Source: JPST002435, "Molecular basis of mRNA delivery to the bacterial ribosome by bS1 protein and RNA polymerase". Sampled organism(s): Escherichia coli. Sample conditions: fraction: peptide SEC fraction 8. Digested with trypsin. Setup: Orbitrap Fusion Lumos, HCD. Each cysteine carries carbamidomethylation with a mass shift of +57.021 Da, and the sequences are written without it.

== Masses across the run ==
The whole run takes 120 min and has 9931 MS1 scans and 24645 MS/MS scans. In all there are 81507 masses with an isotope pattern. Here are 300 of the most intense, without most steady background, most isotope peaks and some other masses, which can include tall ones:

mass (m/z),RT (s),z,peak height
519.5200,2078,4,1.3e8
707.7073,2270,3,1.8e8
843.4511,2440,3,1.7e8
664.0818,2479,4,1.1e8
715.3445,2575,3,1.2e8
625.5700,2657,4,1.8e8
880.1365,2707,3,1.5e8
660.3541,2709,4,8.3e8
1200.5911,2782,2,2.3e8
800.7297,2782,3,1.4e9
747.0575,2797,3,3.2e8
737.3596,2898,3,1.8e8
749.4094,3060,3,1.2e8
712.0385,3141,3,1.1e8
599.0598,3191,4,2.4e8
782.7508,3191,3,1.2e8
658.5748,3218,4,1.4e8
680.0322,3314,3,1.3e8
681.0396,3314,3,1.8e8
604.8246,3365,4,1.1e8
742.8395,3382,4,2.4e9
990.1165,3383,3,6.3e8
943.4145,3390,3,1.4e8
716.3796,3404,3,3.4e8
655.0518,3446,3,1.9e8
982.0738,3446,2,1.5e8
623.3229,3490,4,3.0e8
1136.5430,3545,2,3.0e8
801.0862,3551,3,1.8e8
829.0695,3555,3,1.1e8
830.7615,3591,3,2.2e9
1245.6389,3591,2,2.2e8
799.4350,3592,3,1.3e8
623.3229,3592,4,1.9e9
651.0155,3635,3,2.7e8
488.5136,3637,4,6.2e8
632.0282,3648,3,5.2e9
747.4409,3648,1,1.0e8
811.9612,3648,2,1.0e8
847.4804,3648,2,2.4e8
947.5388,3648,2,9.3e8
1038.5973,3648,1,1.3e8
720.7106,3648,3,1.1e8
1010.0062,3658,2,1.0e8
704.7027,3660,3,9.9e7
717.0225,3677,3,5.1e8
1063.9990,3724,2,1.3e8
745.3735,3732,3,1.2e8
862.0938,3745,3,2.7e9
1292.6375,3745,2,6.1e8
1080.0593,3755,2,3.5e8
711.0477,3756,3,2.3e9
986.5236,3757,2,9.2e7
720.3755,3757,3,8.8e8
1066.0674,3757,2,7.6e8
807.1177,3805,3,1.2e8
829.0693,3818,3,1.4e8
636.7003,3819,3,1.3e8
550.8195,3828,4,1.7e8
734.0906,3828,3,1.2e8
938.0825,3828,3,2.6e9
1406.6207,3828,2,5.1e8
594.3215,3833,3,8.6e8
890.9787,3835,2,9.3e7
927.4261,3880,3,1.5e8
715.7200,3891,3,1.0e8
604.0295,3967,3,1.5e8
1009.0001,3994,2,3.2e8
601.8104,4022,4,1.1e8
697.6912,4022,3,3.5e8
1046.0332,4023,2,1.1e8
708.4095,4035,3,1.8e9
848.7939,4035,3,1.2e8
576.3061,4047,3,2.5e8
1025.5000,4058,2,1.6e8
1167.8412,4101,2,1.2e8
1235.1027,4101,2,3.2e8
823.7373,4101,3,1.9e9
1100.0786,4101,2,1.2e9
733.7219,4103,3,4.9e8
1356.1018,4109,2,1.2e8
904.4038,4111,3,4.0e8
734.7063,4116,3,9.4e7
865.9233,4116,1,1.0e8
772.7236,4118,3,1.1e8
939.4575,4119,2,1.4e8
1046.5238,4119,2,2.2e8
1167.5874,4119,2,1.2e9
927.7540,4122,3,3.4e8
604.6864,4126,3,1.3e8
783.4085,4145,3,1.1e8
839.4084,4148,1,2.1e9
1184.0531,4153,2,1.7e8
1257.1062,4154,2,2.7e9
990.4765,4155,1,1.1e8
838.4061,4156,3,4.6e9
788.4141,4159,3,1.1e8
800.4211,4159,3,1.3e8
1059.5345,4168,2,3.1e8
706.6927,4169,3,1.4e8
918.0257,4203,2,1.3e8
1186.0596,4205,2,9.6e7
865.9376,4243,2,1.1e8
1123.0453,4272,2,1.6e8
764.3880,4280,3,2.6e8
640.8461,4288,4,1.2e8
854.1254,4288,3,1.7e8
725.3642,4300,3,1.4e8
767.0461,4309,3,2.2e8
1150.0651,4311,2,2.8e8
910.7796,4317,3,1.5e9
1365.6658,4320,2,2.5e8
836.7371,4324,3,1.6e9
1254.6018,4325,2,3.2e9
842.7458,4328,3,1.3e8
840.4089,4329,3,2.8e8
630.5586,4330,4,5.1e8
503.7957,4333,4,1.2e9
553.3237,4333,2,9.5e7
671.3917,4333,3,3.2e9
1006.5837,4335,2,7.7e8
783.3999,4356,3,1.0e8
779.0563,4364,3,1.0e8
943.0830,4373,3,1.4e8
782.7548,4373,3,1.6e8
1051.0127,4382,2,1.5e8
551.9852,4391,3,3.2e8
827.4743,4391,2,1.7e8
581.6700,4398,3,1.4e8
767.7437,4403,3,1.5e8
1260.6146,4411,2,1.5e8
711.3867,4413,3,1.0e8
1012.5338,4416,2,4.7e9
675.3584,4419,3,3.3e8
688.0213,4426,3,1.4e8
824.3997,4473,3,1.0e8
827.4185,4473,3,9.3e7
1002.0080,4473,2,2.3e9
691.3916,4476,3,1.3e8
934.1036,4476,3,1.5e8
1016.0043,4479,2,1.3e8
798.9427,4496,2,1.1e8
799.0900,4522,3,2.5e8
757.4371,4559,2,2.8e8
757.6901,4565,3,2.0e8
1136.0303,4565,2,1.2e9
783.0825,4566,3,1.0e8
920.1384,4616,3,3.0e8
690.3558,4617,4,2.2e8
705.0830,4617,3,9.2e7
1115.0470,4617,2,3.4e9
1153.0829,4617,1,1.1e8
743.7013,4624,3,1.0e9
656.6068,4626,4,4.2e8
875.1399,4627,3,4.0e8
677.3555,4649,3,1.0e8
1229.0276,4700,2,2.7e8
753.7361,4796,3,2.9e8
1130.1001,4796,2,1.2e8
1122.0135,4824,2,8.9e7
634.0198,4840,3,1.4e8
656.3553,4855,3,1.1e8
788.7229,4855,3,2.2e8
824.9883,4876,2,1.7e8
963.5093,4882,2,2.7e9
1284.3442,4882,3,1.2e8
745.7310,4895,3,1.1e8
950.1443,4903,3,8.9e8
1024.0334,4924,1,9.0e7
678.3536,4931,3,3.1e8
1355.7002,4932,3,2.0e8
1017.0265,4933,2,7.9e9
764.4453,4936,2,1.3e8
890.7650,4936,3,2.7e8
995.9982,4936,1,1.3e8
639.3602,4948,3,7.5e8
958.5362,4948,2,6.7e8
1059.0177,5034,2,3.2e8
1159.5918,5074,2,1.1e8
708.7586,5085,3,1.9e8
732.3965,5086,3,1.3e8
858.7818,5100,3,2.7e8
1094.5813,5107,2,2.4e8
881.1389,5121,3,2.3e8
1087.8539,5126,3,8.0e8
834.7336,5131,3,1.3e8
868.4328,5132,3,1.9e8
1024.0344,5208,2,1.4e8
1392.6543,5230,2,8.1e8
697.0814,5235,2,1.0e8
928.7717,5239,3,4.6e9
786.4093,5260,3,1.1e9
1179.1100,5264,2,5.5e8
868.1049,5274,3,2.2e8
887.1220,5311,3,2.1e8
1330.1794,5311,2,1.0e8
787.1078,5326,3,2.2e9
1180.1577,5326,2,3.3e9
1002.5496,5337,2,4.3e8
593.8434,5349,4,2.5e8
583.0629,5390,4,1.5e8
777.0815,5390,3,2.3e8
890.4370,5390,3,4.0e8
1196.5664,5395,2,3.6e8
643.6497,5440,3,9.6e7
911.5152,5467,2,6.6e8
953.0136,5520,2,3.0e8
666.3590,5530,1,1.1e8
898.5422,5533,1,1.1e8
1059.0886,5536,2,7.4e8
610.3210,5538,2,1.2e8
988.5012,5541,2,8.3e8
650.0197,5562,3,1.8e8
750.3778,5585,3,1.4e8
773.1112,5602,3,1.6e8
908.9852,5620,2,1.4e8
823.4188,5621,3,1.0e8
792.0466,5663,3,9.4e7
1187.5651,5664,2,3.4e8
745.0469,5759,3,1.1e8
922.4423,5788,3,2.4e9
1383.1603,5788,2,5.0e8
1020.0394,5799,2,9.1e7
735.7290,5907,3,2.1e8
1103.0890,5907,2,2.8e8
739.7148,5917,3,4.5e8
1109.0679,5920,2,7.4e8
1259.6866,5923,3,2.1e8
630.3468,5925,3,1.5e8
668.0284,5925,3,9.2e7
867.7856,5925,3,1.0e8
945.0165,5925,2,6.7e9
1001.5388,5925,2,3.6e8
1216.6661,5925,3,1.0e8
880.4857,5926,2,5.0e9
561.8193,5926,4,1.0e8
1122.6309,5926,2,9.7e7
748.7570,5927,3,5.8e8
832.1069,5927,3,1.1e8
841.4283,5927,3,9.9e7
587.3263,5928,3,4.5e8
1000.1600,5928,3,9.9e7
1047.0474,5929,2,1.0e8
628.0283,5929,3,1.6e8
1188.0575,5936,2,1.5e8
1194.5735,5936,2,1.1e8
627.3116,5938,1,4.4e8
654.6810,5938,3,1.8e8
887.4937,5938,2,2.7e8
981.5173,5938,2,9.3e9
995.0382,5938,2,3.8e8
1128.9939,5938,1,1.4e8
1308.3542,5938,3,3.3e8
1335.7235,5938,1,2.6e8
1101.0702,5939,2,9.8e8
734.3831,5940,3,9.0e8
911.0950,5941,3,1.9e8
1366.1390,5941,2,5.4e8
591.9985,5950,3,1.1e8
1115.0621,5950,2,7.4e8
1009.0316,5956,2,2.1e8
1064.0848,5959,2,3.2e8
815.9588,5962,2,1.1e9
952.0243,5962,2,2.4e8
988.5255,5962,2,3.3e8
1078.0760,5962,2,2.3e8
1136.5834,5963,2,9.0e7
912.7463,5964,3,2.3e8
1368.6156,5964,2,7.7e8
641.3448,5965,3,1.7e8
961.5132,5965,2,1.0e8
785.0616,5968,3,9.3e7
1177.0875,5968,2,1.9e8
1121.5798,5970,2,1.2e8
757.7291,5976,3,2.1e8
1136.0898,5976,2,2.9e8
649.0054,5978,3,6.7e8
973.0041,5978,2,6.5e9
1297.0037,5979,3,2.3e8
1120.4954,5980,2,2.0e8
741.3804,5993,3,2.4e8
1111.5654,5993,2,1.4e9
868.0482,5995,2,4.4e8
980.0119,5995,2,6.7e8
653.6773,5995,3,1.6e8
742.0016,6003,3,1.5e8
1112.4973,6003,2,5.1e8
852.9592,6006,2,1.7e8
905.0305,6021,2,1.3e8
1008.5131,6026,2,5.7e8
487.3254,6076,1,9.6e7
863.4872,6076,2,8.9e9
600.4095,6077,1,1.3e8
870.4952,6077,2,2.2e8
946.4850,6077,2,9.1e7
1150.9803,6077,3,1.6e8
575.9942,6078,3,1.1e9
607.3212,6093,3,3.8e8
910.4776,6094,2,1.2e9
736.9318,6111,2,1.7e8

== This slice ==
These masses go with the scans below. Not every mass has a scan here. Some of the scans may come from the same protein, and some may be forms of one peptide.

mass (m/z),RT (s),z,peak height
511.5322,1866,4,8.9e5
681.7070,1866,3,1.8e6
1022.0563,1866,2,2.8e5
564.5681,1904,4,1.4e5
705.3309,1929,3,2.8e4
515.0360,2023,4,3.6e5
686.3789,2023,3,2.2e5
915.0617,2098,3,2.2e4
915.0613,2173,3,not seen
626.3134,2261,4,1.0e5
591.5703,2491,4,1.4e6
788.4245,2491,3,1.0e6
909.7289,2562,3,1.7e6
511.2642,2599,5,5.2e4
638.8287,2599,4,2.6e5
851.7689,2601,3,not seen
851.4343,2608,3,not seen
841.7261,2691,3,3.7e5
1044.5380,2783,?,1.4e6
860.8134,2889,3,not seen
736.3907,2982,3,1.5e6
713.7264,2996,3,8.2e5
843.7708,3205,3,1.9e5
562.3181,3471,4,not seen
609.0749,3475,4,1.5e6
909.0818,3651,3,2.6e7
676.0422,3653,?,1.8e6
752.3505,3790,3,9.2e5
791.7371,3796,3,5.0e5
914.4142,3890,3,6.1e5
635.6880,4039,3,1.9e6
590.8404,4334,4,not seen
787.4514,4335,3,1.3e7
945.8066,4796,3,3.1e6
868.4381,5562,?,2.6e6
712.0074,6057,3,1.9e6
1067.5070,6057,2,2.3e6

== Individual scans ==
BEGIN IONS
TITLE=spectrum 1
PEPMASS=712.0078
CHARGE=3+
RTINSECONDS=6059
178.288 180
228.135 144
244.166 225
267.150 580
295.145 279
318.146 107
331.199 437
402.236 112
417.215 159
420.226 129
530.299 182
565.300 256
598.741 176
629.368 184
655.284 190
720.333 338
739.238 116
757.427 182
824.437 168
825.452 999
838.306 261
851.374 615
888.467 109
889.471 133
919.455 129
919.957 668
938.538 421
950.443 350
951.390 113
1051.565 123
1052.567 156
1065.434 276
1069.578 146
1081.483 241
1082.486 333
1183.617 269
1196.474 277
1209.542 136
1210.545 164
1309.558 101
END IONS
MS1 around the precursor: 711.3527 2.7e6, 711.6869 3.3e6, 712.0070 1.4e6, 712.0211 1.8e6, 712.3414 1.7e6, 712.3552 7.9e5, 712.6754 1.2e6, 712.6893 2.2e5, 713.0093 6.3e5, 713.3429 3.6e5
Peak labels:
ion	m/z
y2 +PK	244.166
y3 +S	331.199
y4 +A	402.236
y5 +Y	565.300
y7 +LF	825.452
y8 +L	938.538
y9 +M	1069.578
y10 +N	1183.617
b6	739.238
b7 +V	838.306
b8 +L	951.390
b9 +N	1065.434
b10 +M	1196.474
b11 +L	1309.558
y9-H2O	1051.565
int LN	228.135
y9-H2O M+1	1052.567
Possible sequences:
* GCDYQDVLNMLLFYASPK, 99%

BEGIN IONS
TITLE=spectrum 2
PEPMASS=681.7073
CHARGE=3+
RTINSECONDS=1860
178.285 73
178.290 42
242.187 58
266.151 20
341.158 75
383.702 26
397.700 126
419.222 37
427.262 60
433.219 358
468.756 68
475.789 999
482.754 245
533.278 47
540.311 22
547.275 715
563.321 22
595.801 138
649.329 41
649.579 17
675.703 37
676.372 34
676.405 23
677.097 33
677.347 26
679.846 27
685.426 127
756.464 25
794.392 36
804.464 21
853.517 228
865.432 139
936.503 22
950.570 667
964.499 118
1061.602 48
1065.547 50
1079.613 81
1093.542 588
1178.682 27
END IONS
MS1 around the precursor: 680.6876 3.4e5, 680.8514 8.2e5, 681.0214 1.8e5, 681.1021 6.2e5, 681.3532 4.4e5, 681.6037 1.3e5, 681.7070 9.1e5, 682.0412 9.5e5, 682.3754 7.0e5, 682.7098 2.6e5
Peak labels:
ion	m/z
y6	685.426
y7 +A	756.464
y8 +P	853.517
y8++	427.262
y9 +P	950.570
y9++	475.789
y10 +E	1079.613
y10++	540.311
y11 +V	1178.682
b6++	341.158
b7 +L	794.392
b7++	397.700
b8 +A	865.432
b8++	433.219
b9 +V	964.499
b9++	482.754
b10 +E	1093.542
b10++	547.275
b11++ +P	595.801
b13++ +PA	679.846
y10-H2O	1061.602
a9	936.503
a10	1065.547
precursor-H2O+++	675.703
int PPA	266.151
int PPAPTV	563.321
Possible sequences:
* TGNRHDLAVEPPAPTVLQK, 90%

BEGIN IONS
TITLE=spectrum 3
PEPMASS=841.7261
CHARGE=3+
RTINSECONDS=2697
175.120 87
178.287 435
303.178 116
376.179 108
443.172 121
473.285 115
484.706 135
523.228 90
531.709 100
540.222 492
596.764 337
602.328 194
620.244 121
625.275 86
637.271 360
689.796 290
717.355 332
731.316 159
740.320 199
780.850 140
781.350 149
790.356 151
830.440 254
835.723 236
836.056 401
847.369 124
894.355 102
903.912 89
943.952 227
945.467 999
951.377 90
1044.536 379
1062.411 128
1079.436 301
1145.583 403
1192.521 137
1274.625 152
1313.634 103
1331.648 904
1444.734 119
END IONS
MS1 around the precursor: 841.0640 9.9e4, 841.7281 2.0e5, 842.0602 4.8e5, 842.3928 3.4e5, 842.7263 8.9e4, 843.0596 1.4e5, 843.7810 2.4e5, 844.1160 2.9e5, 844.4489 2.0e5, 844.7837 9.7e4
Peak labels:
ion	m/z
y1 +R	175.120
y2 +Q	303.178
y4 +AV	473.285
y5 +E	602.328
y6 +D	717.355
y7 +L	830.440
y8 +D	945.467
y9 +V	1044.536
y10 +T	1145.583
y11 +E	1274.625
y12 +G	1331.648
y13 +I	1444.734
y17++	943.952
b5	523.228
b6 +N	637.271
b8 +PC	894.355
b9 +G	951.377
b10 +Q	1079.436
b10++	540.222
b11 +I	1192.521
b11++	596.764
b12++ +G	625.275
b13++ +E	689.796
b14++ +T	740.320
b16++ +VD	847.369
b17++ +L	903.912
y12-H2O	1313.634
b6-NH3	620.244
b10-NH3	1062.411
b10-NH3++	531.709
b14-H2O++	731.316
b15-H2O++	780.850
precursor-H2O+++	835.723
precursor-NH3+++	836.056
int ANPC	443.172
b15-H2O++ M+1	781.350
Possible sequences:
* QDHAANPCGQIGETVDLDEAVQR, 99%

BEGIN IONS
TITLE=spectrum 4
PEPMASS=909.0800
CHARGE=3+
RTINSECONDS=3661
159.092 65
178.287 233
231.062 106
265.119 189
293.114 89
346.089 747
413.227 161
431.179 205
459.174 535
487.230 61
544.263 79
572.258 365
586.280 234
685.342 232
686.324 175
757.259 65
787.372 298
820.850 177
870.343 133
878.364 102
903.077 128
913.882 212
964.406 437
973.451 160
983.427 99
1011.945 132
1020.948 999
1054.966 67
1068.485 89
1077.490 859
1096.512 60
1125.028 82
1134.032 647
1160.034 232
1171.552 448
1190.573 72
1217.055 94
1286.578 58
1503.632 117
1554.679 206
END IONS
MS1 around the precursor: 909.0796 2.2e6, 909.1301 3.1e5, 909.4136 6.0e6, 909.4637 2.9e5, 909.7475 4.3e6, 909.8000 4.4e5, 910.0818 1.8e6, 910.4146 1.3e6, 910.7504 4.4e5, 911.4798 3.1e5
Peak labels:
ion	m/z
y3 +HTR	413.227
y6 +GTD	686.324
y7 +T	787.372
y8 +W	973.451
y8++	487.230
y10 +PT	1171.552
y10++	586.280
y11 +D	1286.578
y13 +GC	1503.632
y14++ +H	820.850
y15++ +D	878.364
y16++ +A	913.882
y17++ +T	964.406
y18++ +L	1020.948
y19++ +I	1077.490
y20++ +L	1134.032
y21++ +I	1190.573
b2 +DD	231.062
b3 +D	346.089
b4 +I	459.174
b5 +L	572.258
b6 +I	685.342
b14	1554.679
y18-H2O++	1011.945
y19-H2O++	1068.485
y20-H2O++	1125.028
a4	431.179
a5	544.263
precursor-H2O+++	903.077
immonium W	159.092
Possible sequences:
* DDDILILTADHGCDPTWTGTDHTR, 99%

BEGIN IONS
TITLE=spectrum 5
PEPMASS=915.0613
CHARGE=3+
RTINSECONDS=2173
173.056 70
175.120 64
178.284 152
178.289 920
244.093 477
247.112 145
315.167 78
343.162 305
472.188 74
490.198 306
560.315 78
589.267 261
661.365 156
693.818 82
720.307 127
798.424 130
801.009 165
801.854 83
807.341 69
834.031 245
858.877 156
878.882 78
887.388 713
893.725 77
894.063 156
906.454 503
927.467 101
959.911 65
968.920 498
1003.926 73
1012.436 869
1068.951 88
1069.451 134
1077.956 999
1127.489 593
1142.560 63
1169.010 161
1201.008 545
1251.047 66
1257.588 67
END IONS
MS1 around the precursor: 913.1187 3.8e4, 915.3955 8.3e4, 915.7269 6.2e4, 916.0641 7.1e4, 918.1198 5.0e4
Peak labels:
ion	m/z
y1 +R	175.120
y5	560.315
y6 +T	661.365
y7 +H	798.424
y8 +E	927.467
y10 +SQ	1142.560
y11 +D	1257.588
y12++ +E	693.818
y14++ +SE	801.854
y15++ +N	858.877
y16++ +G	887.388
y17++ +Y	968.920
y18++ +S	1012.436
y19++ +M	1077.956
y20++ +V	1127.489
y21++ +M(ox)	1201.008
y22+++ +V	834.031
b2 +DG	173.056
b3 +A	244.093
b4 +V	343.162
b5 +M(ox)	490.198
b6 +V	589.267
b7 +M	720.307
b8 +S	807.341
y16-NH3++	878.882
y17-H2O++	959.911
y18-NH3++	1003.926
y19-H2O++	1068.951
y19-NH3++	1069.451
y21-CH4SO++	1169.010
b5-H2O	472.188
a4	315.167
precursor-CH4SO+++	893.725
int VM(ox)	247.112
precursor-CH4SO+++ M+1	894.063
Possible sequences:
* DGAVM(ox)VMSYGNSEEDSQEHTGSQLR, 99%

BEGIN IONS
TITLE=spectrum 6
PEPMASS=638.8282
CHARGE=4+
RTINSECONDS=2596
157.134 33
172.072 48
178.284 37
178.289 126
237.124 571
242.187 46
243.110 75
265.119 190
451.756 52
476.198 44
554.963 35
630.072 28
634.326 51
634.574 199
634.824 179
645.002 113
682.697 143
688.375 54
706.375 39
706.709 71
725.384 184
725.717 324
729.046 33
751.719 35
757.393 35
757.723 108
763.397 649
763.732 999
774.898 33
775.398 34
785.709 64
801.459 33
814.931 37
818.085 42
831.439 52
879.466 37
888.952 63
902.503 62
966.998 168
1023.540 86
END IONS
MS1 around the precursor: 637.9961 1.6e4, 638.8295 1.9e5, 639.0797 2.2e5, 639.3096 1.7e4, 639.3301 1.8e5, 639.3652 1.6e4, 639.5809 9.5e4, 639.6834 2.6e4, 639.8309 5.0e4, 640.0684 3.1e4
Peak labels:
ion	m/z
y8	902.503
y8++	451.756
y12++	706.375
y13++ +H	774.898
y14++ +I	831.439
y15++ +D	888.952
y17++ +GV	966.998
y17+++	645.002
y18++ +L	1023.540
y18+++	682.697
y20+++ +GA	725.384
y21+++ +N	763.397
b2 +TY	265.119
a2	237.124
precursor-H2O++++	634.326
precursor-NH3++++	634.574
int NG	172.072
int NGA	243.110
precursor-NH3++++ M+1	634.824
y20+++ M+1	725.717
y21+++ M+1	763.732
y13++ M+1	775.398
Possible sequences:
* TYNGALGVDIHEKDHPTILEMAK, 90%

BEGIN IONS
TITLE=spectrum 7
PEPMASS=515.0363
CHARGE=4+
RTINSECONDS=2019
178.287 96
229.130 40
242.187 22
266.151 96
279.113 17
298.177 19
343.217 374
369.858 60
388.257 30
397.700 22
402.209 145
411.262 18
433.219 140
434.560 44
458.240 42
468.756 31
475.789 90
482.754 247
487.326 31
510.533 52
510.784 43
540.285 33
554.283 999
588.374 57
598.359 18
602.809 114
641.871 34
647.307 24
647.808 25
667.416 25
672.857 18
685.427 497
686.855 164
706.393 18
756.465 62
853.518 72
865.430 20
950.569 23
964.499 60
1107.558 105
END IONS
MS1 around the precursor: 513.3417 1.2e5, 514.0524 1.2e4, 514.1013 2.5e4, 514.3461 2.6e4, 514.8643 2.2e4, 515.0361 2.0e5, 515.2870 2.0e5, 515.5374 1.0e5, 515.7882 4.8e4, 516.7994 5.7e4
Compared with scan 2, this peptide measures about 14.02 Da heavier. Recurring here: scan 2's b8++, b9, b9++, y6, y7, y8, y9 and y9++. Moved by the same mass, divided by the ion's charge: scan 2's b10 to 1107.558, b10++ to 554.283, b11++ to 602.809, b13++ to 686.855.
Peak labels:
ion	m/z
y3 +LQK	388.257
y4 +V	487.326
y5 +T	588.374
y6 +P	685.427
y6++	343.217
y7 +A	756.465
y8 +P	853.518
y9 +P	950.569
y9++	475.789
b7++	397.700
b8 +A	865.430
b8++	433.219
b9 +V	964.499
b9++	482.754
b10 +E(me)	1107.558
b10++	554.283
b10+++	369.858
b11++ +P	602.809
b11+++	402.209
b12+++ +P	434.560
b13++ +A	686.855
b13+++	458.240
y6-H2O	667.416
precursor-H2O++++	510.533
precursor-NH3++++	510.784
int PPA	266.151
int PTV	298.177
int PTVL	411.262
Possible sequences:
* TGNRHDLAVE(me)PPAPTVLQK, 90%

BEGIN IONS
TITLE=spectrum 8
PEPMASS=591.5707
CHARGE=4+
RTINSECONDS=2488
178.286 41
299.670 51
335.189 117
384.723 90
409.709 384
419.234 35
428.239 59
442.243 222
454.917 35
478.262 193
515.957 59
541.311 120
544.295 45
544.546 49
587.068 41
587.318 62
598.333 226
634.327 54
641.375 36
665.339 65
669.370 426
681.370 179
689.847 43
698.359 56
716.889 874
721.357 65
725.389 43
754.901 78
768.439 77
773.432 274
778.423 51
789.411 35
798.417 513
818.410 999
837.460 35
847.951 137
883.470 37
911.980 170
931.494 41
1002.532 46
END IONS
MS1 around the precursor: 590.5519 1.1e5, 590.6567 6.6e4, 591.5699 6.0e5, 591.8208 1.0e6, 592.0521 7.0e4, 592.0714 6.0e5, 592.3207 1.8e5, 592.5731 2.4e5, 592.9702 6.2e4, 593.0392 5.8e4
Peak labels:
ion	m/z
y5	634.327
y6 +S	721.357
y7 +P	818.410
y7++	409.709
y8 +L	931.494
y9 +A	1002.532
y12++ +QHQ	698.359
y13++ +I	754.901
y14++ +S	798.417
y15++ +V	847.951
y16++ +A	883.470
y17++ +G	911.980
b4	442.243
b5 +V	541.311
b6 +G	598.333
b6++	299.670
b7 +A	669.370
b7++	335.189
b8 +V	768.439
b8++	384.723
b9++ +S	428.239
b13++	681.370
b14++ +A	716.889
b14+++	478.262
b15++ +L	773.432
b15+++	515.957
y12-NH3++	689.847
y14-H2O++	789.411
b9-H2O	837.460
b9-H2O++	419.234
a7	641.375
precursor-H2O++++	587.068
precursor-NH3++++	587.318
Possible sequences:
* RGEVVGAVSIQHQALPSCLVDK, 99%

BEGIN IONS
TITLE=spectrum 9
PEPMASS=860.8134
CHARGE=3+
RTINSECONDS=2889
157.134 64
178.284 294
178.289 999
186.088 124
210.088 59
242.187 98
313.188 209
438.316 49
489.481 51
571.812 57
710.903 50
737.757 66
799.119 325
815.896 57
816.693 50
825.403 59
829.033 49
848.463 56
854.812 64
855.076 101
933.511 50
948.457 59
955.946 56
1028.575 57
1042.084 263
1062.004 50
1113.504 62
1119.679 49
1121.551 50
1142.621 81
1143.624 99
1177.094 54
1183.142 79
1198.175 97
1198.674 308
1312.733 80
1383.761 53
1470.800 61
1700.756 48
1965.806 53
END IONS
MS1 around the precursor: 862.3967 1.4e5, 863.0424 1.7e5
Peak labels:
ion	m/z
y10	1028.575
y11 +N	1142.621
y11++	571.812
y13 +GI	1312.733
y14 +A	1383.761
y15 +S	1470.800
y21++	1042.084
y24++ +PSK	1198.175
y24+++	799.119
b2 +GQ	186.088
b15-H2O++	710.903
precursor-H2O+++	854.812
int PSK	313.188
y11 M+1	1143.624
Possible sequences:
* GQPSKPFVGVLSAGINAASPNKELAK, 90%

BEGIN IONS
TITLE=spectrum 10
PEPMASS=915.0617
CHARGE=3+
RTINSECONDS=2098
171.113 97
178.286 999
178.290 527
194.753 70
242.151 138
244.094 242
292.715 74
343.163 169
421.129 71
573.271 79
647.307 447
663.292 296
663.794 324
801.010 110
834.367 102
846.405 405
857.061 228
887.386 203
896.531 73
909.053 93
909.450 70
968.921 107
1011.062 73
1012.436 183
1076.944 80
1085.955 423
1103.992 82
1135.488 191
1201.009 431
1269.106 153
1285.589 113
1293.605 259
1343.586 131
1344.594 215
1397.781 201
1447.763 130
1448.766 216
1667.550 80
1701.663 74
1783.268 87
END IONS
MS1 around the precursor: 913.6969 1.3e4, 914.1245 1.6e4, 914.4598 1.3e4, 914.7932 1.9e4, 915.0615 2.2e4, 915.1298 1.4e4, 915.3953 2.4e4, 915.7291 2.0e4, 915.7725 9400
Same precursor as scan 5. A modification may sit on another residue here, which would move the fragments between the two sites. The peaks in common include that scan's b3, b4, y16++, y17++, y18++ and y21++.
Peak labels:
ion	m/z
y16++	887.386
y17++ +Y	968.921
y18++ +S	1012.436
y19++ +M(ox)	1085.955
y20++ +V	1135.488
y21++ +M	1201.009
b3 +DGA	244.094
b4 +V	343.163
b6 +MV	573.271
y8-H2O	909.450
y19-H2O++	1076.944
precursor-H2O+++	909.053
Possible sequences:
* DGAVMVM(ox)SYGNSEEDSQEHTGSQLR, 90%

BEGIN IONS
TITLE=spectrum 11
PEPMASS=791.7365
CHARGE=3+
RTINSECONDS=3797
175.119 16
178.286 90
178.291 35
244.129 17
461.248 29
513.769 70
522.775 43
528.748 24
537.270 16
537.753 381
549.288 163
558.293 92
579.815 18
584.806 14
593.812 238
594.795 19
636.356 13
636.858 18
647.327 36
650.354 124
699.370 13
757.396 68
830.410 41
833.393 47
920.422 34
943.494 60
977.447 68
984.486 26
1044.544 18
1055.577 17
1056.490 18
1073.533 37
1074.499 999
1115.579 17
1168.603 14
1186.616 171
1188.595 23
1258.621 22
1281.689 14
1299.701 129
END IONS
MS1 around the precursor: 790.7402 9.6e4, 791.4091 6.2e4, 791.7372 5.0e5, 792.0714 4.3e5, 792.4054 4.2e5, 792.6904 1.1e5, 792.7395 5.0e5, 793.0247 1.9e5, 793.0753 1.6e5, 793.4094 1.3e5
Peak labels:
ion	m/z
y1 +R	175.119
y4 +GTQ	461.248
y5 +W	647.327
y7 +GE	833.393
y8 +S	920.422
y9 +G	977.447
y10 +P	1074.499
y10++	537.753
y12 +AL	1258.621
b6	699.370
b7 +M	830.410
b8 +I	943.494
b9 +T	1044.544
b9++	522.775
b10 +A	1115.579
b10++	558.293
b11 +A	1186.616
b11++	593.812
b12 +L	1299.701
b12++	650.354
y10-H2O	1056.490
y10-H2O++	528.748
b9-H2O++	513.769
b10-H2O++	549.288
b11-H2O	1168.603
b11-H2O++	584.806
b12-H2O	1281.689
int DK	244.129
Possible sequences:
* VNDKELMITAALPGSGEWGTQR, 99%

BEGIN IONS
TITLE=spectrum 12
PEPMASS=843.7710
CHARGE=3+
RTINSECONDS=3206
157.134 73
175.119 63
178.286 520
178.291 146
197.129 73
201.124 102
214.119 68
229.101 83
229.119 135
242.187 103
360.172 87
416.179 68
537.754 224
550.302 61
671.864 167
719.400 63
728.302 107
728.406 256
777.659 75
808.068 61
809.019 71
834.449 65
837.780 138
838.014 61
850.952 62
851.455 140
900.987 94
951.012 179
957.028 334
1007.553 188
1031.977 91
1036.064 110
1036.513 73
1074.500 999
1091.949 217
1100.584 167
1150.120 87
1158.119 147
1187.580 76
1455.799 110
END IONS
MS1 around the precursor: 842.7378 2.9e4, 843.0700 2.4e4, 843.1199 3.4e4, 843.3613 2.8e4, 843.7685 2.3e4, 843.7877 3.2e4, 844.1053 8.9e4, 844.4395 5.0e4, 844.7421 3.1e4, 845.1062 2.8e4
Relative to scan 11, this peptide measures about 156.10 Da heavier. Shared peaks include that scan's y1, y10 and y10++. Moved by the same mass, divided by the ion's charge: scan 11's b11++ to 671.864 (b12++ here), b12 to 1455.799 (b13 here), b12++ to 728.406 (b13++ here).
Peak labels:
ion	m/z
y1 +R	175.119
y10	1074.500
y10++	537.754
y11 +L	1187.580
b9++	550.302
b12++ +TAA	671.864
b13 +L	1455.799
b13++	728.406
b13-H2O++	719.400
Possible sequences:
* RVNDKELMITAALPGSGEWGTQR, 60%

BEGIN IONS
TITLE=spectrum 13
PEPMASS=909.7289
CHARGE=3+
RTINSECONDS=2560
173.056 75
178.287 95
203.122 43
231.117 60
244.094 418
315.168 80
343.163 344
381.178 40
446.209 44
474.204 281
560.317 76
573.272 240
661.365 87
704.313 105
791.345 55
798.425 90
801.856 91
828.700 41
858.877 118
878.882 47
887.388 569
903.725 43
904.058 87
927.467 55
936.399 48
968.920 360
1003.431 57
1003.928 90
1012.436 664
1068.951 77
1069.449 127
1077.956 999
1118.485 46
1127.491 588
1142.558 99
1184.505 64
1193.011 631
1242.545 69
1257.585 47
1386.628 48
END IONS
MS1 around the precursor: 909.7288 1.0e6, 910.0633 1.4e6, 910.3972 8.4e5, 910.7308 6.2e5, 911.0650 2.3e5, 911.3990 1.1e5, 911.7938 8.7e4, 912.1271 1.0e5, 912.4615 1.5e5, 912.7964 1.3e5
Relative to scan 5, the neutral mass is about 16.00 Da lighter. Shared peaks include scan 5's y11, y14++, y15++, y16++, y17++, y18++, y19++ and y20++. Shifted by that mass, divided by the ion's charge: that scan's b5 to 474.204, b6 to 573.272, b7 to 704.313, b8 to 791.345, y21++ to 1193.011.
Peak labels:
ion	m/z
y5	560.317
y6 +T	661.365
y7 +H	798.425
y8 +E	927.467
y10 +SQ	1142.558
y11 +D	1257.585
y12 +E	1386.628
y14++ +SE	801.856
y15++ +N	858.877
y16++ +G	887.388
y17++ +Y	968.920
y18++ +S	1012.436
y19++ +M	1077.956
y20++ +V	1127.491
y21++ +M	1193.011
y22++ +V	1242.545
y22+++	828.700
b2 +DG	173.056
b3 +A	244.094
b4 +V	343.163
b5 +M	474.204
b6 +V	573.272
b7 +M	704.313
b8 +S	791.345
y16-NH3++	878.882
y18-H2O++	1003.431
y18-NH3++	1003.928
y19-H2O++	1068.951
y19-NH3++	1069.449
y20-H2O++	1118.485
y21-NH3++	1184.505
b9-H2O	936.399
a4	315.168
a5	446.209
precursor-H2O+++	903.725
precursor-NH3+++	904.058
int VM-CO	203.122
int VM	231.117
Possible sequences:
* DGAVMVMSYGNSEEDSQEHTGSQLR, 99%

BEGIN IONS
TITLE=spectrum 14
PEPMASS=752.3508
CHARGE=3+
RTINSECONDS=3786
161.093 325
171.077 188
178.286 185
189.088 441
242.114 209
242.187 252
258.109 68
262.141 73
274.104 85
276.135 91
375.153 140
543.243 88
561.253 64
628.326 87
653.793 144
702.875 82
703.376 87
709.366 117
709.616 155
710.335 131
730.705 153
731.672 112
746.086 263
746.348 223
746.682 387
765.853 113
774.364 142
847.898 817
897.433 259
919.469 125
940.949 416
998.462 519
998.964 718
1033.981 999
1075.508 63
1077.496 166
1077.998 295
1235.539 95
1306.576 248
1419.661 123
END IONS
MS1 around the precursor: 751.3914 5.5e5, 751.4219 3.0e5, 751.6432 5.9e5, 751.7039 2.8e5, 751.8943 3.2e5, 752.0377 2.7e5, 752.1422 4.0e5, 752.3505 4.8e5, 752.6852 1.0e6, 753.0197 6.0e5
Peak labels:
ion	m/z
y2 +DK	262.141
y9	1075.508
y10 +C	1235.539
y11 +A	1306.576
y11++	653.793
y12 +I	1419.661
y12++	710.335
y13++ +Q	774.364
y14++ +F	847.898
y15++ +V	897.433
y16++ +S	940.949
y17++ +D	998.462
y18++ +A	1033.981
y19++ +S	1077.496
b2 +TS	189.088
b4 +AD	375.153
b6 +SV	561.253
y13-NH3++	765.853
b2-H2O	171.077
b3-H2O	242.114
b6-H2O	543.243
a2	161.093
precursor-H2O+++	746.348
precursor-NH3+++	746.682
int SAD	274.104
int FQ	276.135
y17++ M+1	998.964
y19++ M+1	1077.998
Possible sequences:
* TSADSVFQIACHEETFGLDK, 99%

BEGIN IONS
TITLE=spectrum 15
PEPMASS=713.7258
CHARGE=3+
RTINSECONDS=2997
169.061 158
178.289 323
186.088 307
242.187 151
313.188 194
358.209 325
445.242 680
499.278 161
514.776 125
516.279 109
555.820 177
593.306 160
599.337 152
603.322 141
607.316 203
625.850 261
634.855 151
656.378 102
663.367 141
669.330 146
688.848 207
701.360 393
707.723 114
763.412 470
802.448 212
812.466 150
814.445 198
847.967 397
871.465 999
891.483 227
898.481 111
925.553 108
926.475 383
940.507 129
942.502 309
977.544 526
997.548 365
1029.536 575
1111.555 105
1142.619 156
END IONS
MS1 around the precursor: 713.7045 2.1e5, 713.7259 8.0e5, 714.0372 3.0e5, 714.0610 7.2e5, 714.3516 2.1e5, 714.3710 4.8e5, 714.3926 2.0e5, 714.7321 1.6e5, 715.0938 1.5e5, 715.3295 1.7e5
Compared with scan 9, the neutral mass is about 441.26 Da lighter. The peaks in common include that scan's b2. Moved by the same mass, divided by the ion's charge: that scan's y11 to 701.360 (y7 here), y13 to 871.465 (y9 here), y14 to 942.502 (y10 here), y15 to 1029.536 (y11 here), y24++ to 977.544 (y20++ here).
Peak labels:
ion	m/z
y3 +PNK	358.209
y4 +S	445.242
y5 +A	516.279
y7 +NA	701.360
y8 +I	814.445
y9 +G	871.465
y10 +A	942.502
y11 +S	1029.536
y12 +L	1142.619
y20++	977.544
b2 +GQ	186.088
b9	898.481
b10 +V	997.548
b10++	499.278
b11++ +L	555.820
b12++ +S	599.337
b13++ +A	634.855
b14++ +G	663.367
b18++	847.967
b19++ +S	891.483
b2-NH3	169.061
b13-H2O++	625.850
precursor-H2O+++	707.723
int PSK	313.188
int PSKPFV	656.378
Possible sequences:
* GQPSKPFVGVLSAGINAASPNK, 99%

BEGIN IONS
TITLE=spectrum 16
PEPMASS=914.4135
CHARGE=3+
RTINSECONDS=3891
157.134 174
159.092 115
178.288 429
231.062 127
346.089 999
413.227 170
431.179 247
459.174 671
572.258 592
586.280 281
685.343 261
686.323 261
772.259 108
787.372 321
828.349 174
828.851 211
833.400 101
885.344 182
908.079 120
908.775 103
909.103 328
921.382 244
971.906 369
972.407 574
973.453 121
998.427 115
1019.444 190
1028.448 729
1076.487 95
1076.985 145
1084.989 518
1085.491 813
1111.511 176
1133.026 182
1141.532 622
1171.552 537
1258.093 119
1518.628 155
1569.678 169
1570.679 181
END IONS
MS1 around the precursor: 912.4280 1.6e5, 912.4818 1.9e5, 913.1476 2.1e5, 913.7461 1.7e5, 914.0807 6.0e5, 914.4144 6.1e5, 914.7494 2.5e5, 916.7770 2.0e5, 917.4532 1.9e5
Relative to scan 4, the neutral mass is about 16.00 Da heavier. The peaks in common include that scan's b5, b6, y3, y6, y7, y8, y10 and y10++. Moved by the same mass, divided by the ion's charge: scan 4's b14 to 1570.679, y14++ to 828.851, y17++ to 972.407, y19++ to 1085.491.
Peak labels:
ion	m/z
y3 +HTR	413.227
y6 +GTD	686.323
y7 +T	787.372
y8 +W	973.453
y10 +PT	1171.552
y10++	586.280
y14++	828.851
y17++ +TAD	972.407
y19++ +IL	1085.491
b2 +DD	231.062
b3 +D	346.089
b4 +I	459.174
b5 +L	572.258
b6 +I	685.343
b14	1570.679
b18++	1028.448
y19-H2O++	1076.487
y19-NH3++	1076.985
y20-H2O++	1133.026
b18-H2O++	1019.444
a4	431.179
immonium W	159.092
Possible sequences:
* DDDILILTADH(ox)GCDPTWTGTDHTR, 70%

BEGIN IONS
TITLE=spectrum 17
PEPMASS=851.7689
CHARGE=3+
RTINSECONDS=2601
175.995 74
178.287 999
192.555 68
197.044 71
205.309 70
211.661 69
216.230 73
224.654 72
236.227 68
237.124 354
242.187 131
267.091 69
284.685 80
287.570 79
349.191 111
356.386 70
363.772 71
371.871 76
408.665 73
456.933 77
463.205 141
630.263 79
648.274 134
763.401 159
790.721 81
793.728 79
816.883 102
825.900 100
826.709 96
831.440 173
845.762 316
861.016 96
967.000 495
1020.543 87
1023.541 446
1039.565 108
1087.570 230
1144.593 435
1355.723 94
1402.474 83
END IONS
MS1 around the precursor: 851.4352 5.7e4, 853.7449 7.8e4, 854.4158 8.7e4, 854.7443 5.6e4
Peak labels:
ion	m/z
y3 +MAK	349.191
y9	1039.565
y14++	831.440
y17++ +GVD	967.000
y18++ +L	1023.541
y20++ +GA	1087.570
y21++ +N	1144.593
y21+++	763.401
b15++	825.900
a2	237.124
precursor-NH3+++	845.762
Possible sequences:
* TYNGALGVDIHEKDHPTILEMAK selected as M+1, 90%

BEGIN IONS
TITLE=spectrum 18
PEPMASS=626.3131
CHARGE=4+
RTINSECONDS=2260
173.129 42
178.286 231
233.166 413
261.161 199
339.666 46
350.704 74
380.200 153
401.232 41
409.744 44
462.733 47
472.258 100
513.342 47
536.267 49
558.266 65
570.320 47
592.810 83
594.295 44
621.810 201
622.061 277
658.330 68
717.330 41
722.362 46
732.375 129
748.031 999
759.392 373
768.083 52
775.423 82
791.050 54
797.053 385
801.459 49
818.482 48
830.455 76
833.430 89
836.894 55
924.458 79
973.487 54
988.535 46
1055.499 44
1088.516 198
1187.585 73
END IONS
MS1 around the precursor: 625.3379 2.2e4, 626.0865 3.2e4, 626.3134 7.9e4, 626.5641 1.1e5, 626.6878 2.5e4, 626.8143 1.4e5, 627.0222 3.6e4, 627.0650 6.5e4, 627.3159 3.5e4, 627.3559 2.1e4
Peak labels:
ion	m/z
y6	759.392
y6++	380.200
y8 +DV	973.487
y9 +D	1088.516
y10 +V	1187.585
y10++	594.295
y12++ +DM	717.330
y15++ +PAA	836.894
y15+++	558.266
y21+++	748.031
y22+++ +F	797.053
b2 +IF	261.161
b8	830.455
b12++	592.810
b13++ +M	658.330
a2	233.166
precursor-H2O++++	621.810
precursor-NH3++++	622.061
Possible sequences:
* IFSARPGTPAADMVDDVPEEEKK, 90%

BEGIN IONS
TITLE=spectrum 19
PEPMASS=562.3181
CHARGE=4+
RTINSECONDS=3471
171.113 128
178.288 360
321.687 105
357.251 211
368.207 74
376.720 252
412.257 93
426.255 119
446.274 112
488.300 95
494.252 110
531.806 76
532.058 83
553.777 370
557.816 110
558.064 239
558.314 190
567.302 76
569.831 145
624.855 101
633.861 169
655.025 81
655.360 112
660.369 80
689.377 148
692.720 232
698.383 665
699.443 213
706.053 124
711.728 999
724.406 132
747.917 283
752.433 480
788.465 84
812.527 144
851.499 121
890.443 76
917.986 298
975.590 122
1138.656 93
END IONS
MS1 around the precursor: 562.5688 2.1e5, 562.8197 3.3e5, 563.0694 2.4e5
Peak labels:
ion	m/z
y3 +PLK	357.251
y6 +DKV	699.443
y7 +I	812.527
y8 +Y	975.590
y8++	488.300
y9 +Y	1138.656
y9++	569.831
y10++ +Q	633.861
y11++ +E	698.383
y12++ +V	747.917
y15++ +PDQ	917.986
y16+++ +K	655.025
y17+++ +I	692.720
y18+++ +G	711.728
b2 +LG	171.113
b7	752.433
b7++	376.720
b8 +V	851.499
b8++	426.255
y10-H2O++	624.855
y11-H2O++	689.377
b7-NH3++	368.207
precursor-H2O++++	557.816
precursor-NH3++++	558.064
precursor-NH3++++ M+1	558.314
y16+++ M+1	655.360
Possible sequences:
* LGIKPDQVEQYYIDKVPLK, 99%

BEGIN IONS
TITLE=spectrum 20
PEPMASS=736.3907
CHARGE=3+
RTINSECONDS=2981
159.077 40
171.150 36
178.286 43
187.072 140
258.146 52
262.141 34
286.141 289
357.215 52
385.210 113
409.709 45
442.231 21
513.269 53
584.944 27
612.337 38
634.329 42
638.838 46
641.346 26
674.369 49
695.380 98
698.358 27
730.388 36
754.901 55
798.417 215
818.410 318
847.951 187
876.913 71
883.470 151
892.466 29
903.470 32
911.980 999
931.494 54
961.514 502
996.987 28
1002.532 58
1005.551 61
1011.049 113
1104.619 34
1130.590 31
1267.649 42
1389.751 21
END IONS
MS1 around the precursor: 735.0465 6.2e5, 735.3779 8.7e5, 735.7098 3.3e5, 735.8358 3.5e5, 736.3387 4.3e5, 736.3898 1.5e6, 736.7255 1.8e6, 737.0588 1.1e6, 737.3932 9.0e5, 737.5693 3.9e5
Relative to scan 8, this peptide measures about 156.10 Da lighter. The peaks in common include scan 8's y8, y9, y12++, y13++, y14++, y15++, y16++ and y17++. Moved by the same mass: scan 8's b4 to 286.141 (b3 here), b5 to 385.210 (b4 here), b6 to 442.231 (b5 here), b7 to 513.269 (b6 here), b8 to 612.337 (b7 here).
Peak labels:
ion	m/z
y2 +DK	262.141
y5 +CLV	634.329
y7 +PS	818.410
y7++	409.709
y8 +L	931.494
y9 +A	1002.532
y10 +Q	1130.590
y11 +H	1267.649
y12++ +Q	698.358
y13++ +I	754.901
y14++ +S	798.417
y15++ +V	847.951
y16++ +A	883.470
y17++ +G	911.980
y18++ +V	961.514
y18+++	641.346
y19++ +V	1011.049
y19+++	674.369
b2 +GE	187.072
b3 +V	286.141
b4 +V	385.210
b5 +G	442.231
b6 +A	513.269
b7 +V	612.337
b13++	638.838
b14 +L	1389.751
b14++	695.380
y17-NH3++	903.470
a2	159.077
a3	258.146
a4	357.215
precursor-H2O+++	730.388
Possible sequences:
* GEVVGAVSIQHQALPSCLVDK, 99%

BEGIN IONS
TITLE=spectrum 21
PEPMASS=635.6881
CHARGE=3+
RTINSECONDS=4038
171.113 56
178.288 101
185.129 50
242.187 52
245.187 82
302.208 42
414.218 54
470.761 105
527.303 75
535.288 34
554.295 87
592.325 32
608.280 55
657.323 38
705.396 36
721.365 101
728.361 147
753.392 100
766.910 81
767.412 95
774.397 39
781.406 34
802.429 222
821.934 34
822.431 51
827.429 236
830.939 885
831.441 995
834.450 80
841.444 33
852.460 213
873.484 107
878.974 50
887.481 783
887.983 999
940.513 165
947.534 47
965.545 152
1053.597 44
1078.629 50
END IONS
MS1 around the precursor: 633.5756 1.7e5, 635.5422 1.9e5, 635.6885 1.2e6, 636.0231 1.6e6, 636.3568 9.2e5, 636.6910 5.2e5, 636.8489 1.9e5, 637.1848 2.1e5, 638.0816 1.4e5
Peak labels:
ion	m/z
y2 +LL	245.187
y3 +G	302.208
y7	753.392
y8 +V	852.460
y9 +L	965.545
y10 +L	1078.629
b6	657.323
b7 +A	728.361
b8 +V	827.429
b8++	414.218
b9 +L	940.513
b9++	470.761
b10 +L	1053.597
b10++	527.303
b14++	766.910
b15++ +A	802.429
b16++ +G	830.939
b17++ +L	887.481
y8-H2O	834.450
y9-H2O	947.534
b16-H2O++	821.934
b16-NH3++	822.431
b17-NH3++	878.974
int AV	171.113
b14++ M+1	767.412
b16++ M+1	831.441
b17++ M+1	887.983
Possible sequences:
* LDKNDAAVLLVDHQAGLL, 99%

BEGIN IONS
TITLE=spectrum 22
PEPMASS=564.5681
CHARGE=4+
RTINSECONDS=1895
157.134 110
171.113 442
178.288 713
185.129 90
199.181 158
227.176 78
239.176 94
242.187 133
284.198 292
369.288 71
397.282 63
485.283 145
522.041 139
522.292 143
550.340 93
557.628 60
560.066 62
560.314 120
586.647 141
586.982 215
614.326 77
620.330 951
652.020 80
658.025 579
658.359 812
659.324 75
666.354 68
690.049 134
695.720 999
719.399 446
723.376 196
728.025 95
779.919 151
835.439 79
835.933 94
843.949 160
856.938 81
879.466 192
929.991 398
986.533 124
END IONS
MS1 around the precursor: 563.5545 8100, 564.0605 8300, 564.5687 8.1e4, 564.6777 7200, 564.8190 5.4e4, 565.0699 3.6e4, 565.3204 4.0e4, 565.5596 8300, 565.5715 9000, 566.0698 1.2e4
Peak labels:
ion	m/z
y11++	666.354
y12++ +N	723.376
y13++ +I	779.919
y14++ +Q	843.949
y15++ +A	879.466
y15+++	586.647
y16++ +T	929.991
y16+++	620.330
y17++ +L	986.533
y17+++	658.025
y18+++ +L	695.720
y18++++	522.041
y19+++ +A	719.399
b2 +VA	171.113
b3 +L	284.198
b4 +L	397.282
y14-NH3++	835.439
a4	369.288
precursor-H2O++++	560.066
precursor-NH3++++	560.314
int AL-CO	157.134
int AL	185.129
int LL-CO	199.181
int LL	227.176
y18++++ M+1	522.292
y15+++ M+1	586.982
y17+++ M+1	658.359
y14-NH3++ M+1	835.933
Possible sequences:
* VALLTAQINHLQGHFAEHKK, 90%

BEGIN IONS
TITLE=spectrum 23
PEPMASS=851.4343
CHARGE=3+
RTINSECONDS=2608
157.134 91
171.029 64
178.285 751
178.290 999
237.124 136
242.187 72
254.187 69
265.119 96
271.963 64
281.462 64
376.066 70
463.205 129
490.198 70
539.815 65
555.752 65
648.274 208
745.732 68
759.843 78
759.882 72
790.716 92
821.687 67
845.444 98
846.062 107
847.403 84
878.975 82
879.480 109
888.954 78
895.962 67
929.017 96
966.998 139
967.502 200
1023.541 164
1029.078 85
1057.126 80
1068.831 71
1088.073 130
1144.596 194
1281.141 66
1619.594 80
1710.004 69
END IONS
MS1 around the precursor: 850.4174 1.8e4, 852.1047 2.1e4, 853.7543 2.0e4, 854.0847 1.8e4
Same neutral mass as scan 6, at another charge and at about the same time. The peaks in common include scan 6's b2, y15++, y17++ and y18++.
Peak labels:
ion	m/z
y15++	888.954
y17++ +GV	966.998
y18++ +L	1023.541
y21++ +NGA	1144.596
b2 +TY	265.119
b5-NH3	490.198
a2	237.124
y17++ M+1	967.502
Possible sequences:
* TYNGALGVDIHEKDHPTILEMAK, 60%

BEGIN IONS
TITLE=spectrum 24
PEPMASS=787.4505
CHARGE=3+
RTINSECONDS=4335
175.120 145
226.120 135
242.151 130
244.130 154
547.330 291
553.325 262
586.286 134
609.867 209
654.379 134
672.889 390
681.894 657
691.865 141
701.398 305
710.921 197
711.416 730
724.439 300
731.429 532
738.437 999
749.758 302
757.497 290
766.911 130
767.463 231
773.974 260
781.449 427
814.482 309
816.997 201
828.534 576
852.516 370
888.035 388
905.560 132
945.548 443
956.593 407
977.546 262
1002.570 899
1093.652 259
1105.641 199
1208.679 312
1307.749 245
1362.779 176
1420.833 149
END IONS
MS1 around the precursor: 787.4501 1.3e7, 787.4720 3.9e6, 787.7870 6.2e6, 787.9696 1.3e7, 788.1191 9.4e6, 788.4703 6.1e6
Against scan 21, the neutral mass is about 455.29 Da heavier. The peaks in common include scan 21's b14++. Shifted by that mass: scan 21's y3 to 757.497 (y7 here), y7 to 1208.679 (y11 here), y8 to 1307.749 (y12 here), y9 to 1420.833 (y13 here).
Peak labels:
ion	m/z
y1 +R	175.120
y7	757.497
y8 +A	828.534
y9 +Q	956.593
y10 +H	1093.652
y10++	547.330
y11 +D	1208.679
y12 +V	1307.749
y12++	654.379
y13 +L	1420.833
y13++	710.921
y14++ +L	767.463
y15++ +V	816.997
y16++ +A	852.516
y17++ +A	888.035
y18++ +D	945.548
y19++ +N	1002.570
y20+++ +K	711.416
y21+++ +D	749.758
b5	586.286
b14++	766.911
precursor-H2O+++	781.449
int AAV	242.151
int DK	244.130
Possible sequences:
* LDKNDAAVLLVDHQAGLLSLVR, 99%

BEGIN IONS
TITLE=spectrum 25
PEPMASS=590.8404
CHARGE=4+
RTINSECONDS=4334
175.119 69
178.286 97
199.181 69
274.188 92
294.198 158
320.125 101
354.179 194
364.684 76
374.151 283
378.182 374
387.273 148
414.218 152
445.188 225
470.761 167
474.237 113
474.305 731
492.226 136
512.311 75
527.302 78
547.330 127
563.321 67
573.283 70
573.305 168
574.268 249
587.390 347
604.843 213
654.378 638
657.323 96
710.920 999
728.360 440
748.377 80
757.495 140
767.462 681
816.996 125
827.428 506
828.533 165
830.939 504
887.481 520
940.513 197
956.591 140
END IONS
The same neutral mass as scan 24, at another charge and at about the same time. The peaks in common include that scan's y7, y8, y9, y10++, y12++, y13++, y14++ and y15++.
Peak labels:
ion	m/z
y1 +R	175.119
y2 +V	274.188
y3 +L	387.273
y4 +S	474.305
y5 +L	587.390
y5++	294.198
y7 +GL	757.495
y8 +A	828.533
y9 +Q	956.591
y10++ +H	547.330
y11++ +D	604.843
y12++ +V	654.378
y13++ +L	710.920
y14++ +L	767.462
y15++ +V	816.996
b6	657.323
b7 +A	728.360
b7++	364.684
b8 +V	827.428
b8++	414.218
b9 +L	940.513
b9++	470.761
b10++ +L	527.302
b16++	830.939
b17++ +L	887.481
Possible sequences:
* LDKNDAAVLLVDHQAGLLSLVR, 99%

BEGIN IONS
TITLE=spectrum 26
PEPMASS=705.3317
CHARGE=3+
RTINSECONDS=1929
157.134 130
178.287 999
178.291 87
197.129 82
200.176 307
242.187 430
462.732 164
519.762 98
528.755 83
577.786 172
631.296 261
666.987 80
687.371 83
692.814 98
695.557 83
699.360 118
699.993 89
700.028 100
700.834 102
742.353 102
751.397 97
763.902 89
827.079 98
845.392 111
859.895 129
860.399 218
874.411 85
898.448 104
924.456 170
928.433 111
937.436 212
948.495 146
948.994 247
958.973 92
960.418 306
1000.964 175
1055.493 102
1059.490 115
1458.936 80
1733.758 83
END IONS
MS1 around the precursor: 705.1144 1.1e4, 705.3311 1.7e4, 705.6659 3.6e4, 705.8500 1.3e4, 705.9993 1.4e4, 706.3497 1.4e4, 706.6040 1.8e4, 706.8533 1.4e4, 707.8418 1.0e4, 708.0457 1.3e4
Peak labels:
ion	m/z
y5	631.296
y7 +DV	845.392
y8 +D	960.418
y9 +V	1059.490
b10	924.456
b10++	462.732
b11 +M	1055.493
b12++ +V	577.786
b14++ +DD	692.814
b15++ +V	742.353
Possible sequences:
* SARPGTPAADMVDDVPEEEK, 90%

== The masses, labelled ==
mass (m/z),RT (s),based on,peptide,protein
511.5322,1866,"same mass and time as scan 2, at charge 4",TGNRHDLAVEPPAPTVLQK,deoB
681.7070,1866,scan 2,TGNRHDLAVEPPAPTVLQK,deoB
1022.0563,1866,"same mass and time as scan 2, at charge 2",TGNRHDLAVEPPAPTVLQK,deoB
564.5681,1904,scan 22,VALLTAQINHLQGHFAEHKK,rpsO
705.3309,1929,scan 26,SARPGTPAADMVDDVPEEEK,miaB
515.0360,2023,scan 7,TGNRHDLAVE(me)PPAPTVLQK,deoB
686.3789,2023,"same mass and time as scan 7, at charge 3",TGNRHDLAVE(me)PPAPTVLQK,deoB
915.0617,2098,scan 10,DGAVMVM(ox)SYGNSEEDSQEHTGSQLR,phoA
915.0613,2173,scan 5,DGAVM(ox)VMSYGNSEEDSQEHTGSQLR,phoA
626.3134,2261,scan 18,IFSARPGTPAADMVDDVPEEEKK,miaB
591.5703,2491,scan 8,RGEVVGAVSIQHQALPSCLVDK,argP
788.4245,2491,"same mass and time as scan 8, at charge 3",RGEVVGAVSIQHQALPSCLVDK,argP
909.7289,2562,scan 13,DGAVMVMSYGNSEEDSQEHTGSQLR,phoA
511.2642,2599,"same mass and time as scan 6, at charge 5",TYNGALGVDIHEKDHPTILEMAK,phoA
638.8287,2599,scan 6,TYNGALGVDIHEKDHPTILEMAK,phoA
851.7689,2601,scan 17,TYNGALGVDIHEKDHPTILEMAK selected as M+1,phoA
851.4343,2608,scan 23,TYNGALGVDIHEKDHPTILEMAK (uncertain),"phoA, if the peptide is right"
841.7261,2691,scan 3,QDHAANPCGQIGETVDLDEAVQR,phoA
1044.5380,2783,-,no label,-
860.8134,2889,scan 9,GQPSKPFVGVLSAGINAASPNKELAK,malE
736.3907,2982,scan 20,GEVVGAVSIQHQALPSCLVDK,argP
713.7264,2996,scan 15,GQPSKPFVGVLSAGINAASPNK,malE
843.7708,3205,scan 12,RVNDKELMITAALPGSGEWGTQR (uncertain),"truD, if the peptide is right"
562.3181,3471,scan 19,LGIKPDQVEQYYIDKVPLK,srlD
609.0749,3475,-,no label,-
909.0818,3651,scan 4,DDDILILTADHGCDPTWTGTDHTR,deoB
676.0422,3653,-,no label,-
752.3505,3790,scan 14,TSADSVFQIACHEETFGLDK,deoB
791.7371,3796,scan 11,VNDKELMITAALPGSGEWGTQR,truD
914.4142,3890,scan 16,DDDILILTADH(ox)GCDPTWTGTDHTR (uncertain),"deoB, if the peptide is right"
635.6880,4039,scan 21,LDKNDAAVLLVDHQAGLL,ycaC
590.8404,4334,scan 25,LDKNDAAVLLVDHQAGLLSLVR,ycaC
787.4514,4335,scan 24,LDKNDAAVLLVDHQAGLLSLVR,ycaC
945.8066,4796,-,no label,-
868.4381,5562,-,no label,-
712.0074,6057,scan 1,GCDYQDVLNMLLFYASPK,srlD
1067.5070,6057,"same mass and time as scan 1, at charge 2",GCDYQDVLNMLLFYASPK,srlD

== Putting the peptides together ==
- Scans 1 and 19: 2 peptides of Sorbitol-6-phosphate 2-dehydrogenase (srlD, P05707). These scans cover residues 204-222 and 224-241 of its 259 residues.
- Scans 2, 4, 7 and 14: 3 peptides of Phosphopentomutase (deoB, P0A6K8). These scans cover residues 170-189, 227-245 and 338-361 of its 407 residues. Scan 16 may belong here too.
- Scans 3, 5, 6, 10, 13 and 17: 3 peptides of Alkaline phosphatase (phoA, P00634). These scans cover residues 137-159, 351-373 and 416-440 of its 471 residues. Scan 23 may belong here too.
- Scans 8 and 20: 2 peptides of HTH-type transcriptional regulator ArgP (argP, P0A8S3). These scans cover residues 137-158 of its 297 residues.
- Scans 9 and 15: 2 peptides of Maltose/maltodextrin-binding periplasmic protein (malE, P0AEY0). These scans cover residues 278-303 of its 396 residues.
- Scans 18 and 26: 2 peptides of tRNA-2-methylthio-N(6)-dimethylallyladenosine synthase (miaB, P0AEI3). These scans cover residues 337-359 of its 474 residues.
- Scans 21, 24 and 25: 2 peptides of Probable hydrolase YcaC (ycaC, P21367). These scans cover residues 8-29 of its 208 residues.